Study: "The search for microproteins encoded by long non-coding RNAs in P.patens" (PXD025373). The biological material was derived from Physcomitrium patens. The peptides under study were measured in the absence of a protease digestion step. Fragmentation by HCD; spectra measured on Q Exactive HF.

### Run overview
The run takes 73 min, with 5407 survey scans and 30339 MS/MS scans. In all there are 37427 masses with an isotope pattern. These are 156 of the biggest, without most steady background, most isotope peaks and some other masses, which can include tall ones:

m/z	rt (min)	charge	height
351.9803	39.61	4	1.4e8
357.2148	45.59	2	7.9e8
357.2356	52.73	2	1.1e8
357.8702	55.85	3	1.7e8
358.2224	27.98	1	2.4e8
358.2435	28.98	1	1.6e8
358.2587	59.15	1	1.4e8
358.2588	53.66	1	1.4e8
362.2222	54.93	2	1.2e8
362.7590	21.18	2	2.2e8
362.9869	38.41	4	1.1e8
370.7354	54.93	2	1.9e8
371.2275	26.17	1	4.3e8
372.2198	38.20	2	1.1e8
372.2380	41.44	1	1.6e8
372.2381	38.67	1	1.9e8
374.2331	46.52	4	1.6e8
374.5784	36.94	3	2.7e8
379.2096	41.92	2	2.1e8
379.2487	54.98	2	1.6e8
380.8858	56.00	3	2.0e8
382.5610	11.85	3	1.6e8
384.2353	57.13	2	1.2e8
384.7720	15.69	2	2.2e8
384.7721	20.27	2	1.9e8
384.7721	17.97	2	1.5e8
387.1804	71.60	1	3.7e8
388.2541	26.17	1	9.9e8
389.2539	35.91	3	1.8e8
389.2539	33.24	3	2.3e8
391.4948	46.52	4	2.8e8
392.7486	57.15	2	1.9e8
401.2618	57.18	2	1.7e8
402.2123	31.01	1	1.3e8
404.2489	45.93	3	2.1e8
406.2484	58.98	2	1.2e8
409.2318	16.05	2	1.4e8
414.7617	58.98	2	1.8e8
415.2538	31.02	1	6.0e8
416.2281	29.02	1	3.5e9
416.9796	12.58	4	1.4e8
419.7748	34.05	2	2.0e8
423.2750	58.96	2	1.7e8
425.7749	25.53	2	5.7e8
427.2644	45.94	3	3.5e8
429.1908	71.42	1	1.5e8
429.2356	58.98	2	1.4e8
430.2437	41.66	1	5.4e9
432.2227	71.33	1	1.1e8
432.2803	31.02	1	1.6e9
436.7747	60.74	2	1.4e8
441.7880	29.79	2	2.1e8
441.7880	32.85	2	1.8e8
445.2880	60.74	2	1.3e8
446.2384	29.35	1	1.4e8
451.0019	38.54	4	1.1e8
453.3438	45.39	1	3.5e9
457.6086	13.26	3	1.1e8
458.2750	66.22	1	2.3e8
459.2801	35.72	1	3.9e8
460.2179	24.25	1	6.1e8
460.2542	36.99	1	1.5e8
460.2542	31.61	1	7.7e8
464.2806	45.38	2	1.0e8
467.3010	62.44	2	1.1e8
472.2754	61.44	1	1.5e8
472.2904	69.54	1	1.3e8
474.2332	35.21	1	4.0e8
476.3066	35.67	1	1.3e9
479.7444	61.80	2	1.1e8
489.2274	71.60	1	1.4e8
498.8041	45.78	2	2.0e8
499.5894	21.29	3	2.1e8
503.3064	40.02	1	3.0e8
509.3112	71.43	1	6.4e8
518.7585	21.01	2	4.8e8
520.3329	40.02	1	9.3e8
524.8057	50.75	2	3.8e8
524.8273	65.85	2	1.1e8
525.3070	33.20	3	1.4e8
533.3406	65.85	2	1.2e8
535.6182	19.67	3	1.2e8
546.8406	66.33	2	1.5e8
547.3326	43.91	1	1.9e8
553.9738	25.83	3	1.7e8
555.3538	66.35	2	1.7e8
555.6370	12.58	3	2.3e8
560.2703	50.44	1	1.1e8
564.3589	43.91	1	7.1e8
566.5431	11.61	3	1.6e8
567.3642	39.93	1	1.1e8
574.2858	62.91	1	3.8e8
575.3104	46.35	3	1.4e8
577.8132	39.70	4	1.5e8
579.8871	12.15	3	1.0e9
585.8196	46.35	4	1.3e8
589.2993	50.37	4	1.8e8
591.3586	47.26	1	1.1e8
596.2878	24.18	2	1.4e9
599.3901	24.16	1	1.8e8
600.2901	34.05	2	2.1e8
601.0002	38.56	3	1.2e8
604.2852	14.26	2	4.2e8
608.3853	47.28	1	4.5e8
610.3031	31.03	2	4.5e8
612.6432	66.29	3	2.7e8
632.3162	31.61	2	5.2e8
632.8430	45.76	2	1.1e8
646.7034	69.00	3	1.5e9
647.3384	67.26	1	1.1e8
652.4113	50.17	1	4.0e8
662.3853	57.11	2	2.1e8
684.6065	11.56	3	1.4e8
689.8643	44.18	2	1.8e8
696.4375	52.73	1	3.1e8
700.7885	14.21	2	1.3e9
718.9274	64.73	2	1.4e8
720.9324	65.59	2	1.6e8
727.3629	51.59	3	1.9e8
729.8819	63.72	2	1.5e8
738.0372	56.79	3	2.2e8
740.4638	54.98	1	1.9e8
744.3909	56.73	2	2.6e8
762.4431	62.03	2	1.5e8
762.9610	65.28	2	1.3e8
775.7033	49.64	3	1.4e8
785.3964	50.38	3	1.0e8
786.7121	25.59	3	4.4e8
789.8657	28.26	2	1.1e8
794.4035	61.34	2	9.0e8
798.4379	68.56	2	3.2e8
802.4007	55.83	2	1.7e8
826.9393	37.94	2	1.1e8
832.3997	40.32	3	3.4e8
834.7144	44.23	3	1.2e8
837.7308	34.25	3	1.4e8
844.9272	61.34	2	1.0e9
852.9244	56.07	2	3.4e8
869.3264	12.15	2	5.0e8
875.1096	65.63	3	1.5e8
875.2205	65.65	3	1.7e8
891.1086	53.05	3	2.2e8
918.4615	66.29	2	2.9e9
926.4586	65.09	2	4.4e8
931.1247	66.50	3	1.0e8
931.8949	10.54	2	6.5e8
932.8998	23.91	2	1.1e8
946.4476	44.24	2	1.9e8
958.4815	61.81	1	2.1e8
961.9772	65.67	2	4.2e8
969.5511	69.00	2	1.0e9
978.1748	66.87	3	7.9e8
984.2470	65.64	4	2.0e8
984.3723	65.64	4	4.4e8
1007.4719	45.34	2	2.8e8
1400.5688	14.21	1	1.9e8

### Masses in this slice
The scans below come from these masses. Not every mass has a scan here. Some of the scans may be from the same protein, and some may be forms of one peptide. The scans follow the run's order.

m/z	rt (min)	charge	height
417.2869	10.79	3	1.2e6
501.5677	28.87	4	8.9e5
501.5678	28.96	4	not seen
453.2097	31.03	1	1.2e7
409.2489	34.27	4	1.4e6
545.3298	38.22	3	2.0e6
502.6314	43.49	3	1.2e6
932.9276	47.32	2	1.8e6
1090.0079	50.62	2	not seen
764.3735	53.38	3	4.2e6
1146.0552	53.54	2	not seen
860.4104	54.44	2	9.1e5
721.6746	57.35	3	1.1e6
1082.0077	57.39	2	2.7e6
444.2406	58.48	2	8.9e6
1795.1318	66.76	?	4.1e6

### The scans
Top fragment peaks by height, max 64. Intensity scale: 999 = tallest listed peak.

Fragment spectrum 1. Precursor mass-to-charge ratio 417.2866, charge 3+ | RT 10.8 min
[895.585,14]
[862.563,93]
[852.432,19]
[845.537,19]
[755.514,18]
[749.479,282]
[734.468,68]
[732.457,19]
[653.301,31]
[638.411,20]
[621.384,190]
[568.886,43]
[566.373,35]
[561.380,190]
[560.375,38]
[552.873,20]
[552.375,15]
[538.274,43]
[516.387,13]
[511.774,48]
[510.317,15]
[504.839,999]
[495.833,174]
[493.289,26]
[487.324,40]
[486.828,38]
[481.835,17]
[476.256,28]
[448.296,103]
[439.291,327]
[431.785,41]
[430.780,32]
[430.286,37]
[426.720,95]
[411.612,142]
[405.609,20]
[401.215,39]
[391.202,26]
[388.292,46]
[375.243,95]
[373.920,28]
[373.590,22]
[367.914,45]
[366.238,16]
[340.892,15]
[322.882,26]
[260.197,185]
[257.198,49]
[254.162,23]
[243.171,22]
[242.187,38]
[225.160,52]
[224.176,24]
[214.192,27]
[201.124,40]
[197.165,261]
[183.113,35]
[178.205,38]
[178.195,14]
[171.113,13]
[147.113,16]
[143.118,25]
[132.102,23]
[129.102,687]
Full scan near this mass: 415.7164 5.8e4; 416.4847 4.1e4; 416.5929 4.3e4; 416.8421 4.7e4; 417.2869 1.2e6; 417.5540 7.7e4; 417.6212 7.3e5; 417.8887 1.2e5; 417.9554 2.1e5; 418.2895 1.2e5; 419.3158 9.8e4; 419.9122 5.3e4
Matched peaks: 504.839 = y9^2+; 561.380 = y10^2+; 621.384 = internal PRAPAK; 260.197 = y2; 495.833 = b9^2+; 411.612 = precursor-17^3+; 862.563 = b8; 734.468 = b7; 225.160 = b2-17; 257.198 = internal KK; 388.292 = y3; 431.785 = b8^2+; 487.324 = b9-17^2+; 242.187 = b2; 486.828 = b9-18^2+; 566.373 = b5; 214.192 = a2; 493.289 = internal PRAPA; 224.176 = b2-18; 132.102 = y1; 254.162 = internal PR; 243.171 = y2-17; 845.537 = b8-17; 755.514 = y7; 516.387 = y4
Proposed sequence: KIPRAPAKKKL
Est. probability: 99%
Lower-ranked matches: none close
Source protein: Reticulon-like protein (LOC112280554, A0A2K1KW69)

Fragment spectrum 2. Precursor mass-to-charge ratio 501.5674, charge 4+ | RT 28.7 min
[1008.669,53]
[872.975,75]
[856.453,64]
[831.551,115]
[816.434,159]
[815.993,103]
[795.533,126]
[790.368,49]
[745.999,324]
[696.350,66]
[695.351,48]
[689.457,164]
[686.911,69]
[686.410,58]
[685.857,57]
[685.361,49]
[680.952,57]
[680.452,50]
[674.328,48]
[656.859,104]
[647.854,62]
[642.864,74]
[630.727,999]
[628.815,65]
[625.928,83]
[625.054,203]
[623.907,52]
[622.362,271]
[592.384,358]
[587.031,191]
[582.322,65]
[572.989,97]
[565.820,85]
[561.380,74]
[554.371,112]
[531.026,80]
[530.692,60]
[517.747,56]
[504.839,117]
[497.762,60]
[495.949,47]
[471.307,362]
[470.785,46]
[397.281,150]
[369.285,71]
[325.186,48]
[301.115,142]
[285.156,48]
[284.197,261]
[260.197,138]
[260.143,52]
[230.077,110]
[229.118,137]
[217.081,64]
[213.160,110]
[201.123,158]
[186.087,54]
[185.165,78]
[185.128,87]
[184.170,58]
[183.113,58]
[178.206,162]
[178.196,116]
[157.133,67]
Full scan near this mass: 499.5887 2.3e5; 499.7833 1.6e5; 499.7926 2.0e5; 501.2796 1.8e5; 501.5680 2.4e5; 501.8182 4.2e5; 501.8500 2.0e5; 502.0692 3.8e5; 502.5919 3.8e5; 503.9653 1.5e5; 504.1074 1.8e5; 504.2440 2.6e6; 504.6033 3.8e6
Compared with scan 1, this peptide measures about 753.40 Da heavier. Recurring here: scan 1's y2, y9^2+ and y10^2+.
Matched peaks: 630.727 = y17^3+; 592.384 = y16^3+; 745.999 = y13^2+; 284.197 = internal AVL; 689.457 = y12^2+; 201.123 = a2; 301.115 = internal DNA; 260.197 = y2; 229.118 = b2; 795.533 = y14^2+; 504.839 = y9^2+; 554.371 = y15^3+; 531.026 = y14^3+ isotope; 561.380 = y10^2+; 530.692 = y14^3+; 1008.669 = y9; 285.156 = internal NAV
Proposed sequence: IDNAVLQKIPRAPAKKKL
Est. probability: 99%
Lower-ranked matches: none close
Source protein: Reticulon-like protein (LOC112280554, A0A2K1KW69)

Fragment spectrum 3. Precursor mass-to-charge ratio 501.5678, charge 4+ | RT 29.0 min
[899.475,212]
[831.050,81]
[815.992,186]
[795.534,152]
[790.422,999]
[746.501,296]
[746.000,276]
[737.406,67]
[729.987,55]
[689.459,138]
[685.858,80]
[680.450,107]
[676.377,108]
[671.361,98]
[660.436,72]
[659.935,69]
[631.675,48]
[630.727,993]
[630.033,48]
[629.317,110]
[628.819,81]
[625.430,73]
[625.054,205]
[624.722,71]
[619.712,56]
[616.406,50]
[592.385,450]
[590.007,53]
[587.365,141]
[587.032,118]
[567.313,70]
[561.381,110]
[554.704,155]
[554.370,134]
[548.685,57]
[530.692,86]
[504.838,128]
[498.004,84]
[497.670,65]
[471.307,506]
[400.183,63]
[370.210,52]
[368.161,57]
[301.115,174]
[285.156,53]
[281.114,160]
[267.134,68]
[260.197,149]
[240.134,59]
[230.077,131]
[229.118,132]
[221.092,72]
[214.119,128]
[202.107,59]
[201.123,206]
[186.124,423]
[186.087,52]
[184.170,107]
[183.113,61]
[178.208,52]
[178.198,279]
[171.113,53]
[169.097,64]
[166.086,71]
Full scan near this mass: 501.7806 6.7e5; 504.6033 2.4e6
The same precursor as scan 2 and at about the same time. The peaks in common include that scan's y10^2+, y12^2+, y13^2+, y14^2+, y14^3+, y15^3+, y16^3+ and y17^3+.
Matched peaks: 630.727 = y17^3+; 592.385 = y16^3+; 746.501 = y13^2+ isotope; 746.000 = y13^2+; 201.123 = a2; 301.115 = internal DNA; 554.704 = y15^3+ isotope; 795.534 = y14^2+; 260.197 = y2; 689.459 = y12^2+; 554.370 = y15^3+; 229.118 = b2; 504.838 = y9^2+; 561.381 = y10^2+; 530.692 = y14^3+; 498.004 = y13^3+ isotope; 831.050 = y15^2+; 625.430 = y11^2+; 624.722 = b17^3+; 497.670 = y13^3+; 400.183 = internal DNAV; 240.134 = internal APA; 285.156 = internal NAV
Proposed sequence: IDNAVLQKIPRAPAKKKL
Est. probability: 99%
Lower-ranked matches: none close
Source protein: Reticulon-like protein (LOC112280554, A0A2K1KW69)

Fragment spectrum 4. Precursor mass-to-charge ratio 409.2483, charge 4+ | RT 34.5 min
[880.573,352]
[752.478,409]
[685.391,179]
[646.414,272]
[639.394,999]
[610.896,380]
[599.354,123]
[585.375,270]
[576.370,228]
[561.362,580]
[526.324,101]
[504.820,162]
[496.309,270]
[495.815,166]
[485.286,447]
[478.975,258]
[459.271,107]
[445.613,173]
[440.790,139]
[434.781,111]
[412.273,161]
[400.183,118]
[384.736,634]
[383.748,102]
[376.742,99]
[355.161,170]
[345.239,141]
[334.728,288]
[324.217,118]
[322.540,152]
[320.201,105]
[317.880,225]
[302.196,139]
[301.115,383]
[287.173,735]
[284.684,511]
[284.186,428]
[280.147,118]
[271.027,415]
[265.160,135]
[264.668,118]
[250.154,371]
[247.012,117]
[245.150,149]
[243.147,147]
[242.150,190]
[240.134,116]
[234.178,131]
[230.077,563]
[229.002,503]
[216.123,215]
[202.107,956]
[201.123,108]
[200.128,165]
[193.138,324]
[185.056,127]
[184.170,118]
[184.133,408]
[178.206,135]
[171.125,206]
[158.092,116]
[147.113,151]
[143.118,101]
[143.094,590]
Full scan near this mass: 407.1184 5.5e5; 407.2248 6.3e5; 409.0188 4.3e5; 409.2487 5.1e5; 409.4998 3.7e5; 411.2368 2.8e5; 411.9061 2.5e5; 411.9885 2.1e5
Relative to scan 2, this peptide measures about 369.28 Da lighter. Shifted by that mass, divided by the ion's charge: that scan's y9 to 639.394 (y6 here), y9^2+ to 320.201 (y6^2+ here), y10^2+ to 376.742 (y7^2+ here), y12^2+ to 504.820 (y9^2+ here), y13^2+ to 561.362 (y10^2+ here).
Matched peaks: 639.394 = y6; 561.362 = y10^2+; 752.478 = y7; 301.115 = internal DNA; 610.896 = y11^2+; 880.573 = y8; 646.414 = y12^2+; 496.309 = y9-17^2+; 504.820 = y9^2+; 147.113 = y1; 440.790 = y8^2+; 400.183 = internal DNAV; 240.134 = internal APA; 201.123 = a2; 320.201 = y6^2+; 376.742 = y7^2+
Proposed sequence: IDNAVLQKIPRAPAK
Est. probability: 99%
Lower-ranked matches: none close
Source protein: Reticulon-like protein (LOC112280554, A0A2K1KW69)

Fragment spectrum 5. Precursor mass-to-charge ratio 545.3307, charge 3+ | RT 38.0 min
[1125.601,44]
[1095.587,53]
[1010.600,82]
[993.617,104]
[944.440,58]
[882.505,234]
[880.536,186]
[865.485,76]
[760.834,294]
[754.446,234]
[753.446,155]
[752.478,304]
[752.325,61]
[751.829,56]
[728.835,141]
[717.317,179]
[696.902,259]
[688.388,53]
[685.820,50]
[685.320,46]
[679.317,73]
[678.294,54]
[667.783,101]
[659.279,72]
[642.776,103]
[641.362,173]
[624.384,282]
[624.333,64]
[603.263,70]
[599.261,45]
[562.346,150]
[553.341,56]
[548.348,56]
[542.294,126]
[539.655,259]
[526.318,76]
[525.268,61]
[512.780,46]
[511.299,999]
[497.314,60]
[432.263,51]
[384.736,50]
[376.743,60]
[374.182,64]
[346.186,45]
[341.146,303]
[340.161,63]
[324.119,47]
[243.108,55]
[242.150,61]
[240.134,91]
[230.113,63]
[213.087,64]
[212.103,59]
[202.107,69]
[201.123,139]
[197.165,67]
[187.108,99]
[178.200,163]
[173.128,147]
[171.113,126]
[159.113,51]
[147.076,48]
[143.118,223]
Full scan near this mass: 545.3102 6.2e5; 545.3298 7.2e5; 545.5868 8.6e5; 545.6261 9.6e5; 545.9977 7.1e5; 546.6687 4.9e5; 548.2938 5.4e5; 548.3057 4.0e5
Matched peaks: 511.299 = y5; 752.478 = y7; 624.384 = y6; 696.902 = y13^2+; 539.655 = precursor-17^3+; 754.446 = b7; 882.505 = b8; 143.118 = internal AV-28; 880.536 = y8; 641.362 = b6; 753.446 = y14^2+; 562.346 = b10^2+; 542.294 = b5; 171.113 = internal AV; 993.617 = y9; 187.108 = y2; 240.134 = y3-18; 1010.600 = b9; 865.485 = b8-17; 624.333 = b6-17; 242.150 = internal LQ; 525.268 = b5-17; 376.743 = y7^2+; 497.314 = y9^2+; 553.341 = b10-18^2+; 688.388 = y13-17^2+; 432.263 = y8-17^2+
Proposed sequence: KIDNAVLQKIPRAPA
Est. probability: 99%
Lower-ranked matches: none close
Source protein: Reticulon-like protein (LOC112280554, A0A2K1KW69)

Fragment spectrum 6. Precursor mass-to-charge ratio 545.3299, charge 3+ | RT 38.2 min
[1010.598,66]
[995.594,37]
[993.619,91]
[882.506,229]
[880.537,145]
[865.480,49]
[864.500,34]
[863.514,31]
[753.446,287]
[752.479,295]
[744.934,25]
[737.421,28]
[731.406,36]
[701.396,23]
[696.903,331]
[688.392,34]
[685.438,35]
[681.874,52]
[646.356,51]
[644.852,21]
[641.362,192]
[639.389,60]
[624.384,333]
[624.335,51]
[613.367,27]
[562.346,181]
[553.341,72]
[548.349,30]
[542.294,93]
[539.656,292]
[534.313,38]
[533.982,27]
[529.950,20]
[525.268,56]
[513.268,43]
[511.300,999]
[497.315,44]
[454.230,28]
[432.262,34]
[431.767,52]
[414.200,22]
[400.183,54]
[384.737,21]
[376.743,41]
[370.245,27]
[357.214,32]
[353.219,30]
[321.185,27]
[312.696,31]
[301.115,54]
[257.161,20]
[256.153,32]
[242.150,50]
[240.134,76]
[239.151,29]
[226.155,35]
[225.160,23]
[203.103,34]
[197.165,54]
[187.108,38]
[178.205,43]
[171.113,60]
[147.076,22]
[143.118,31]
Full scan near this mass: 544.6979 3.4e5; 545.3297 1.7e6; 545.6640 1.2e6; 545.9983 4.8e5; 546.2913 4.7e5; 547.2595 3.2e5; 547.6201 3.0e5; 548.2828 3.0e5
The same precursor as scan 5 and at about the same time. Shared peaks include scan 5's y6, y7, y7^2+, y8, y9, y9^2+, y13^2+ and y14^2+.
Matched peaks: 511.300 = y5; 624.384 = y6; 696.903 = y13^2+; 752.479 = y7; 539.656 = precursor-17^3+; 753.446 = y14^2+; 882.506 = b8; 641.362 = b6; 562.346 = b10^2+; 880.537 = y8; 542.294 = b5; 993.619 = y9; 240.134 = y3-18; 553.341 = b10-18^2+; 1010.598 = b9; 639.389 = y12^2+; 171.113 = internal AV; 525.268 = b5-17; 400.183 = internal DNAV; 301.115 = internal DNA; 624.335 = b6-17; 242.150 = internal LQ; 865.480 = b8-17; 497.315 = y9^2+; 376.743 = y7^2+; 187.108 = y2; 432.262 = y8-17^2+; 864.500 = b8-18; 688.392 = y13-17^2+; 357.214 = b3; 256.153 = y5^2+; 312.696 = y6^2+; 143.118 = internal AV-28; 863.514 = y8-17; 737.421 = b7-17; 454.230 = b4-17; 370.245 = internal LQK; 613.367 = a6; 321.185 = b6^2+; 744.934 = y14-17^2+; 225.160 = b2-17; 414.200 = internal IDNA; 257.161 = internal QK
Proposed sequence: KIDNAVLQKIPRAPA
Est. probability: 99%
Lower-ranked matches: none close
Source protein: Reticulon-like protein (LOC112280554, A0A2K1KW69)

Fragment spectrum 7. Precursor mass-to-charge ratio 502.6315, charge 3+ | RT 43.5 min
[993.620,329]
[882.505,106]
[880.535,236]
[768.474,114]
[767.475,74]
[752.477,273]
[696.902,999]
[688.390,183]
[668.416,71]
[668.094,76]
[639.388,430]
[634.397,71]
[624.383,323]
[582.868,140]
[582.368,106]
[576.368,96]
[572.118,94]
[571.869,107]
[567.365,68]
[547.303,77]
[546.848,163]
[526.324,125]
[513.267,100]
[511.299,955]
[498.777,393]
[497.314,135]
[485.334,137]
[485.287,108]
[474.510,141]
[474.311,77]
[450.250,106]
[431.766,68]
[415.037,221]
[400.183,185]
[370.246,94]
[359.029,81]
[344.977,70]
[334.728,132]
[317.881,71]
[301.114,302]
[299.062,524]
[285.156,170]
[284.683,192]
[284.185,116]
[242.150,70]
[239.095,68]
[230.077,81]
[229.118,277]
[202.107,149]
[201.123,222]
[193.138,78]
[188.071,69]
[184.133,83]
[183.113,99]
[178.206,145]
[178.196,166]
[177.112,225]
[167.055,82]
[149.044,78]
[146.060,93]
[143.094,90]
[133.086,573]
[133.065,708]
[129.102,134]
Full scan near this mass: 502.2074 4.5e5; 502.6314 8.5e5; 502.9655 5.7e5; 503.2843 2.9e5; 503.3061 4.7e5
Against scan 4, this peptide measures about 128.09 Da lighter. Moved by the same mass, divided by the ion's charge: scan 4's y6 to 511.299 (y5 here), y7 to 624.383 (y6 here), y8 to 752.477 (y7 here), y10^2+ to 497.314 (y9^2+ here), y11^2+ to 546.848 (y10^2+ here).
Matched peaks: 696.902 = y13^2+; 511.299 = y5; 639.388 = y12^2+; 993.620 = y9; 624.383 = y6; 301.114 = internal DNA; 229.118 = b2; 752.477 = y7; 880.535 = y8; 201.123 = a2; 400.183 = internal DNAV; 688.390 = y13-17^2+; 285.156 = internal NAV; 546.848 = y10^2+; 582.868 = y11^2+ isotope; 497.314 = y9^2+; 882.505 = b8; 582.368 = y11^2+; 513.267 = b5; 370.246 = internal LQK
Proposed sequence: IDNAVLQKIPRAPA
Est. probability: 99%
Lower-ranked matches: none close
Source protein: Reticulon-like protein (LOC112280554, A0A2K1KW69)

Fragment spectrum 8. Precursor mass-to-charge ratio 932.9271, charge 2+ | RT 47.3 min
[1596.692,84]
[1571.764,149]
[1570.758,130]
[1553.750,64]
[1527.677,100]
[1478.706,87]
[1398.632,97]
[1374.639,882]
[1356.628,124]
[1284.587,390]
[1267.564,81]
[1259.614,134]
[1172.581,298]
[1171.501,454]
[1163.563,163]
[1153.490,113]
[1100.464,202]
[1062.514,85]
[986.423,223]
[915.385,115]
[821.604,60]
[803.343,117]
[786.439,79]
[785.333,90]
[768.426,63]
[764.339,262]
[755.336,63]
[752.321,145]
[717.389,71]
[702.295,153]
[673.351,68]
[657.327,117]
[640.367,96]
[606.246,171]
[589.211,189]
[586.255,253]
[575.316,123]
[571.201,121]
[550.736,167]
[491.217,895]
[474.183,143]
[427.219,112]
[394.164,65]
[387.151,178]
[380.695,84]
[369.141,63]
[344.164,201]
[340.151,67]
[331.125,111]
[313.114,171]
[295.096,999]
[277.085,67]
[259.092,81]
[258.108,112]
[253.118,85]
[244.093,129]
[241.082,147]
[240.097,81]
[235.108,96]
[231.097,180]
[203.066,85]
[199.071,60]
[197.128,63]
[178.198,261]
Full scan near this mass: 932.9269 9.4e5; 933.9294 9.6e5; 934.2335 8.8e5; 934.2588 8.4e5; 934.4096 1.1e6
Matched peaks: 295.096 = y2; 491.217 = y4; 1374.639 = b12; 1172.581 = b10; 344.164 = internal PVM(ox); 589.211 = b5; 231.097 = a2; 387.151 = b3; 606.246 = y5; 313.114 = internal QSD-18; 1163.563 = y10; 702.295 = b6; 1571.764 = b14 isotope; 241.082 = b2-18; 474.183 = b4; 1259.614 = b11; 1570.758 = b14; 1356.628 = b12-18; 571.201 = b5-18; 803.343 = b7; 427.219 = y4-64; 258.108 = internal EQ; 331.125 = internal QSD; 785.333 = b7-18; 1478.706 = y13; 203.066 = internal SD; 1062.514 = y9; 240.097 = internal EQ-18; 259.092 = b2; 277.085 = y2-18; 394.164 = y3; 369.141 = b3-18; 197.128 = internal PV
Proposed sequence: (ac)-SEQSDLTQKISDPVM(ox)E
Est. probability: 99%
Lower-ranked matches: none close
Source protein: Reticulon-like protein (LOC112280554, A0A2K1KW69)

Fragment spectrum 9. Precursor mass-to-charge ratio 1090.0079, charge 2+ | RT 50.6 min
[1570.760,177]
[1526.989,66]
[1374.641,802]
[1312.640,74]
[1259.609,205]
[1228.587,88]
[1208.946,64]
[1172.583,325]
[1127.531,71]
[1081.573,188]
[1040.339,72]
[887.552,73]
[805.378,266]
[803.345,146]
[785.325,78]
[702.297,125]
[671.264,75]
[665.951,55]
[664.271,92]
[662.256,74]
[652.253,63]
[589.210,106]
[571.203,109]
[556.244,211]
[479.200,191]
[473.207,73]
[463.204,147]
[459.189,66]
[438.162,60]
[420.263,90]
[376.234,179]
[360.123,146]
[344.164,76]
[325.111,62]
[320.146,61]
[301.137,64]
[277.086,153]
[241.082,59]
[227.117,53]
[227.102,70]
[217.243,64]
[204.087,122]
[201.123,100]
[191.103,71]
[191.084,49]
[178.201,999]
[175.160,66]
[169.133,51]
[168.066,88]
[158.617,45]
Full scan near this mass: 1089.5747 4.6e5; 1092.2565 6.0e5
Against scan 8, the neutral mass is about 314.16 Da heavier. The peaks in common include scan 8's b5, b6, b7, b10, b11, b12 and b14. Moved by the same mass: that scan's y4 to 805.378 (y7 here).
Matched peaks: 1374.641 = b12; 1172.583 = b10; 805.378 = y7; 1259.609 = b11; 1570.760 = b14; 803.345 = b7; 702.297 = b6; 571.203 = b5-18; 589.210 = b5; 785.325 = b7-18; 344.164 = internal PVM(ox); 473.207 = internal PVM(ox)E; 459.189 = internal DPVM(ox); 241.082 = b2-18
Proposed sequence: (ac)-SEQSDLTQKISDPVM(ox)ETVN
Est. probability: 90%
Lower-ranked matches: none close
Source protein: Reticulon-like protein (LOC112280554, A0A2K1KW69)

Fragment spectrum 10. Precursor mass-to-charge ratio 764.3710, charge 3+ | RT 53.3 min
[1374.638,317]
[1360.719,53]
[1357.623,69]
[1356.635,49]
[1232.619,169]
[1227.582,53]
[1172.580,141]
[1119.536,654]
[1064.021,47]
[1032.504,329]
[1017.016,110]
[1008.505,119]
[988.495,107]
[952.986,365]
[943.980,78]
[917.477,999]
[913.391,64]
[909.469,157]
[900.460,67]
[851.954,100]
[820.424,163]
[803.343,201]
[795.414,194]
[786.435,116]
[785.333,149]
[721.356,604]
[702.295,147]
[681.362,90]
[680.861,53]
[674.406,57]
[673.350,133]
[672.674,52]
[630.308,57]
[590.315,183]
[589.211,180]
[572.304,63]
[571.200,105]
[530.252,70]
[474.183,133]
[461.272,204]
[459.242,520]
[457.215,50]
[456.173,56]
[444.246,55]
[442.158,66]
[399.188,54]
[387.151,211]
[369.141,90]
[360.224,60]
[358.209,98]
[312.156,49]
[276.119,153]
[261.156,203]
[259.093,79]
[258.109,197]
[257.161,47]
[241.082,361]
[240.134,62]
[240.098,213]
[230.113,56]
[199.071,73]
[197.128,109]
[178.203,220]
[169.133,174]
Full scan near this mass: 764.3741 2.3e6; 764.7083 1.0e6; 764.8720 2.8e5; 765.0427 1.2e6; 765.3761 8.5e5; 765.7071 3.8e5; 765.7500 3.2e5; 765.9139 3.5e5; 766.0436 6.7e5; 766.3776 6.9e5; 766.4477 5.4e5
Against scan 9, this peptide measures about 112.09 Da heavier. The peaks in common include scan 9's b5, b6, b7, b10 and b12. Shifted by that mass: that scan's y7 to 917.477 (y8 here).
Matched peaks: 917.477 = y8; 1119.536 = y10; 721.356 = y6; 459.242 = y8^2+; 952.986 = y17^2+; 241.082 = b2-18; 1032.504 = y9; 1374.638 = b12; 240.098 = internal EQ-18; 387.151 = b3; 461.272 = y4; 261.156 = y2; 803.343 = b7; 258.109 = internal EQ; 795.414 = y14^2+; 590.315 = y5; 589.211 = b5; 169.133 = internal PV-28; 1232.619 = y11; 820.424 = y7; 909.469 = y16^2+; 785.333 = b7-18; 702.295 = b6; 1172.580 = b10; 474.183 = b4; 1008.505 = y18-17^2+; 1017.016 = y18^2+; 197.128 = internal PV; 571.200 = b5-18; 851.954 = y15^2+; 358.209 = internal TQK; 369.141 = b3-18; 259.093 = b2; 943.980 = y17-18^2+; 530.252 = b9^2+; 1357.623 = b12-17; 913.391 = b8-18; 572.304 = y5-18; 360.224 = y3; 630.308 = b11^2+; 230.113 = internal TQ; 456.173 = b4-18; 444.246 = y4-17; 399.188 = internal SDPV; 680.861 = y12^2+; 1360.719 = y12; 457.215 = internal PVME; 1356.635 = b12-18; 312.156 = internal DPV; 257.161 = internal QK
Proposed sequence: (ac)-SEQSDLTQKISDPVMETVNK
Est. probability: 99%
Lower-ranked matches: none close
Source protein: Reticulon-like protein (LOC112280554, A0A2K1KW69)

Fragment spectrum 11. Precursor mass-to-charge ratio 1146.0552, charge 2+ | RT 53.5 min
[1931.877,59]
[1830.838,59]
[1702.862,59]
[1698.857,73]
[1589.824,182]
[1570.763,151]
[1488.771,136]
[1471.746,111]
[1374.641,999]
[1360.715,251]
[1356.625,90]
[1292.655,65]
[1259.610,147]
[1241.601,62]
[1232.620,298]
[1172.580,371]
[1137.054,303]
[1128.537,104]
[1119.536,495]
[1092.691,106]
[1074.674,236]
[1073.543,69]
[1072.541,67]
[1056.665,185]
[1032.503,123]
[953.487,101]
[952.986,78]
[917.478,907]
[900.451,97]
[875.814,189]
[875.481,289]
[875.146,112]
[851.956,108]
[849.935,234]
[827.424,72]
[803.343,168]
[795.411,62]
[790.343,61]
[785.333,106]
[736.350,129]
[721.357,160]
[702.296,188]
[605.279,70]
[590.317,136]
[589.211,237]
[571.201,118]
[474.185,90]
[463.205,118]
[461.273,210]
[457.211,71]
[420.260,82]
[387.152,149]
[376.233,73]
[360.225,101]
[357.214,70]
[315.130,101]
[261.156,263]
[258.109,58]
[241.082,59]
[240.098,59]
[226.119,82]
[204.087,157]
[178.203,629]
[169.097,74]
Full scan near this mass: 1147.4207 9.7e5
The same neutral mass as scan 10, in a different charge state and at about the same time. Recurring here: scan 10's y8, y9, y10, y11, y12, y14^2+, y15^2+ and y17^2+.
Matched peaks: 1374.641 = b12; 917.478 = y8; 1119.536 = y10; 1172.580 = b10; 1137.054 = precursor-18^2+; 1232.620 = y11; 261.156 = y2; 1360.715 = y12; 589.211 = b5; 461.273 = y4; 702.296 = b6; 1589.824 = y14; 803.343 = b7; 721.357 = y6; 1570.763 = b14; 387.152 = b3; 1259.610 = b11; 1488.771 = y13; 590.317 = y5; 736.350 = b13^2+; 1032.503 = y9; 571.201 = b5-18; 1471.746 = y13-17; 851.956 = y15^2+; 785.333 = b7-18; 360.225 = y3; 953.487 = y17^2+ isotope; 900.451 = y8-17; 474.185 = b4; 1356.625 = b12-18; 952.986 = y17^2+; 457.211 = internal PVME; 1072.541 = y19-18^2+; 795.411 = y14^2+; 1241.601 = b11-18; 1931.877 = b17; 241.082 = b2-18; 1830.838 = b16; 240.098 = internal EQ-18; 258.109 = internal EQ
Proposed sequence: (ac)-SEQSDLTQKISDPVMETVNK
Est. probability: 98%
Lower-ranked matches: none close
Source protein: Reticulon-like protein (LOC112280554, A0A2K1KW69)

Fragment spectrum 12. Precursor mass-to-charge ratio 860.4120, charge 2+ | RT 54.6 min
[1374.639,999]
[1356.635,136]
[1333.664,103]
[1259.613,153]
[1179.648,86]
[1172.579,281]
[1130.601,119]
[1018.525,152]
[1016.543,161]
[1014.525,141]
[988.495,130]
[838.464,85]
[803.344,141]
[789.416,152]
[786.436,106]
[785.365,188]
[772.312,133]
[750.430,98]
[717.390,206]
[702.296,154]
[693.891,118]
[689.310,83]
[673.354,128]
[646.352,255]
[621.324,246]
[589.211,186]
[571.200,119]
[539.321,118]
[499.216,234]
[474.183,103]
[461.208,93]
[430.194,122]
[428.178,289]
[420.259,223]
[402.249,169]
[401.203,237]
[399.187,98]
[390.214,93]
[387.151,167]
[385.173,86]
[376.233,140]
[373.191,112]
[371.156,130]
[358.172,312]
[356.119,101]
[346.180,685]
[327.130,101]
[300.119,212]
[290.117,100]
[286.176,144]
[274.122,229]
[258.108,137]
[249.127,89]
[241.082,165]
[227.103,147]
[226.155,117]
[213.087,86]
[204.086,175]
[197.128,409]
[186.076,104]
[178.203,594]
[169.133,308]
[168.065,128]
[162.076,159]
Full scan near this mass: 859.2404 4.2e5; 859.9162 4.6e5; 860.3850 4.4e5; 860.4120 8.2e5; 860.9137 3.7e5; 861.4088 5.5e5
Compared with scan 10, the neutral mass is about 571.28 Da lighter. Recurring here: that scan's b3, b4, b5, b6, b7, b10 and b12.
Matched peaks: 1374.639 = b12; 346.180 = y3; 1172.579 = b10; 300.119 = internal SDP; 589.211 = b5; 387.151 = b3; 241.082 = b2-18; 702.296 = b6; 1259.613 = b11; 789.416 = y7; 1018.525 = y9; 803.344 = b7; 1356.635 = b12-18; 571.200 = b5-18; 474.183 = b4; 1333.664 = y12; 399.187 = internal SDPV; 461.208 = y4; 249.127 = y2
Proposed sequence: (ac)-SEQSDLTQKISDPVM
Est. probability: 99%
Lower-ranked matches: none close
Source protein: Reticulon-like protein (LOC112280554, A0A2K1KW69)

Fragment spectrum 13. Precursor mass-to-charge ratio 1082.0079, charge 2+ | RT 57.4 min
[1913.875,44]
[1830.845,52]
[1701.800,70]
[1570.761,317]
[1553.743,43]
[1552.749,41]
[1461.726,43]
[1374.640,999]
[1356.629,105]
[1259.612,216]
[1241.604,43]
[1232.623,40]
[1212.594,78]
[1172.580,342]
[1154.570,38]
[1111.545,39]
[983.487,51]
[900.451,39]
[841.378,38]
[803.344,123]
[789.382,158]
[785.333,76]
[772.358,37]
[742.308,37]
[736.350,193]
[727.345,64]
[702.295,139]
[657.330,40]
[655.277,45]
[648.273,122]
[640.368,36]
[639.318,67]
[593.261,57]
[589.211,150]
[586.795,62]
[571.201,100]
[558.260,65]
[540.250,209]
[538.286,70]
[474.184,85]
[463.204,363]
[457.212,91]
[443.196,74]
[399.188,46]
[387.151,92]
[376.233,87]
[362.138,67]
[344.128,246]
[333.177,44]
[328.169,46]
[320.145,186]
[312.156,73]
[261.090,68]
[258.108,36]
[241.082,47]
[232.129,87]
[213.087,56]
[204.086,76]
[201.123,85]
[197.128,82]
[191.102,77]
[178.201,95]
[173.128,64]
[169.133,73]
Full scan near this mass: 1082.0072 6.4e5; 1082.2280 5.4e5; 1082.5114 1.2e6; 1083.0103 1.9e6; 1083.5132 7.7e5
Compared with scan 9, this peptide measures about 16.00 Da lighter. Shared peaks include scan 9's b5, b6, b7, b10, b11, b12 and b14. Shifted by that mass: that scan's y7 to 789.382.
Matched peaks: 1374.640 = b12; 1172.580 = b10; 1570.761 = b14; 344.128 = internal MET-18; 1259.612 = b11; 736.350 = b13^2+; 789.382 = y7; 589.211 = b5; 702.295 = b6; 803.344 = b7; 1356.629 = b12-18; 571.201 = b5-18; 387.151 = b3; 457.212 = internal PVME; 232.129 = y2; 201.123 = internal IS; 474.184 = b4; 197.128 = internal PV; 785.333 = b7-18; 443.196 = internal DPVM; 169.133 = internal PV-28; 312.156 = internal DPV; 1701.800 = b15; 261.090 = internal ME; 362.138 = internal MET; 558.260 = internal PVMET; 727.345 = b13-18^2+; 173.128 = internal IS-28; 586.795 = b10^2+; 593.261 = y5; 213.087 = internal DP; 1830.845 = b16; 241.082 = b2-18; 328.169 = internal PVM; 399.188 = internal SDPV; 1913.875 = b17-18; 333.177 = y3; 1461.726 = y13; 1241.604 = b11-18; 1553.743 = b14-17; 1552.749 = b14-18; 1232.623 = y11; 657.330 = internal PVMETV; 1154.570 = b10-18; 772.358 = y7-17; 258.108 = internal EQ
Proposed sequence: (ac)-SEQSDLTQKISDPVMETVN
Est. probability: 99%
Lower-ranked matches: none close
Source protein: Reticulon-like protein (LOC112280554, A0A2K1KW69)

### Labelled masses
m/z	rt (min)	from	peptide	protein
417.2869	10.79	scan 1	KIPRAPAKKKL	Reticulon-like protein (A0A2K1KW69)
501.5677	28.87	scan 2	IDNAVLQKIPRAPAKKKL	Reticulon-like protein (A0A2K1KW69)
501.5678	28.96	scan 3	IDNAVLQKIPRAPAKKKL	Reticulon-like protein (A0A2K1KW69)
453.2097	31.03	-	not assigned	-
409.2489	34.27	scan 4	IDNAVLQKIPRAPAK	Reticulon-like protein (A0A2K1KW69)
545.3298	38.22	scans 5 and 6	KIDNAVLQKIPRAPA	Reticulon-like protein (A0A2K1KW69)
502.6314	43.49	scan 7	IDNAVLQKIPRAPA	Reticulon-like protein (A0A2K1KW69)
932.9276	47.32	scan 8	(ac)-SEQSDLTQKISDPVM(ox)E	Reticulon-like protein (A0A2K1KW69)
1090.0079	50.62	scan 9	(ac)-SEQSDLTQKISDPVM(ox)ETVN	Reticulon-like protein (A0A2K1KW69)
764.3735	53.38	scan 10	(ac)-SEQSDLTQKISDPVMETVNK	Reticulon-like protein (A0A2K1KW69)
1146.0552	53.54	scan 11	(ac)-SEQSDLTQKISDPVMETVNK	Reticulon-like protein (A0A2K1KW69)
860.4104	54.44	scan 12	(ac)-SEQSDLTQKISDPVM	Reticulon-like protein (A0A2K1KW69)
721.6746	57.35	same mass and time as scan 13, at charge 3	(ac)-SEQSDLTQKISDPVMETVN	Reticulon-like protein (A0A2K1KW69)
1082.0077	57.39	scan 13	(ac)-SEQSDLTQKISDPVMETVN	Reticulon-like protein (A0A2K1KW69)
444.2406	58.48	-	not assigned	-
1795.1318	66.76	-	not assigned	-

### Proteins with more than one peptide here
- Scans 1, 2, 3, 4, 5, 6, 7, 8, 9, 10, 11, 12 and 13: 9 peptides of Reticulon-like protein (LOC112280554, A0A2K1KW69). These scans cover residues 2-21 and 221-239 of its 239 residues.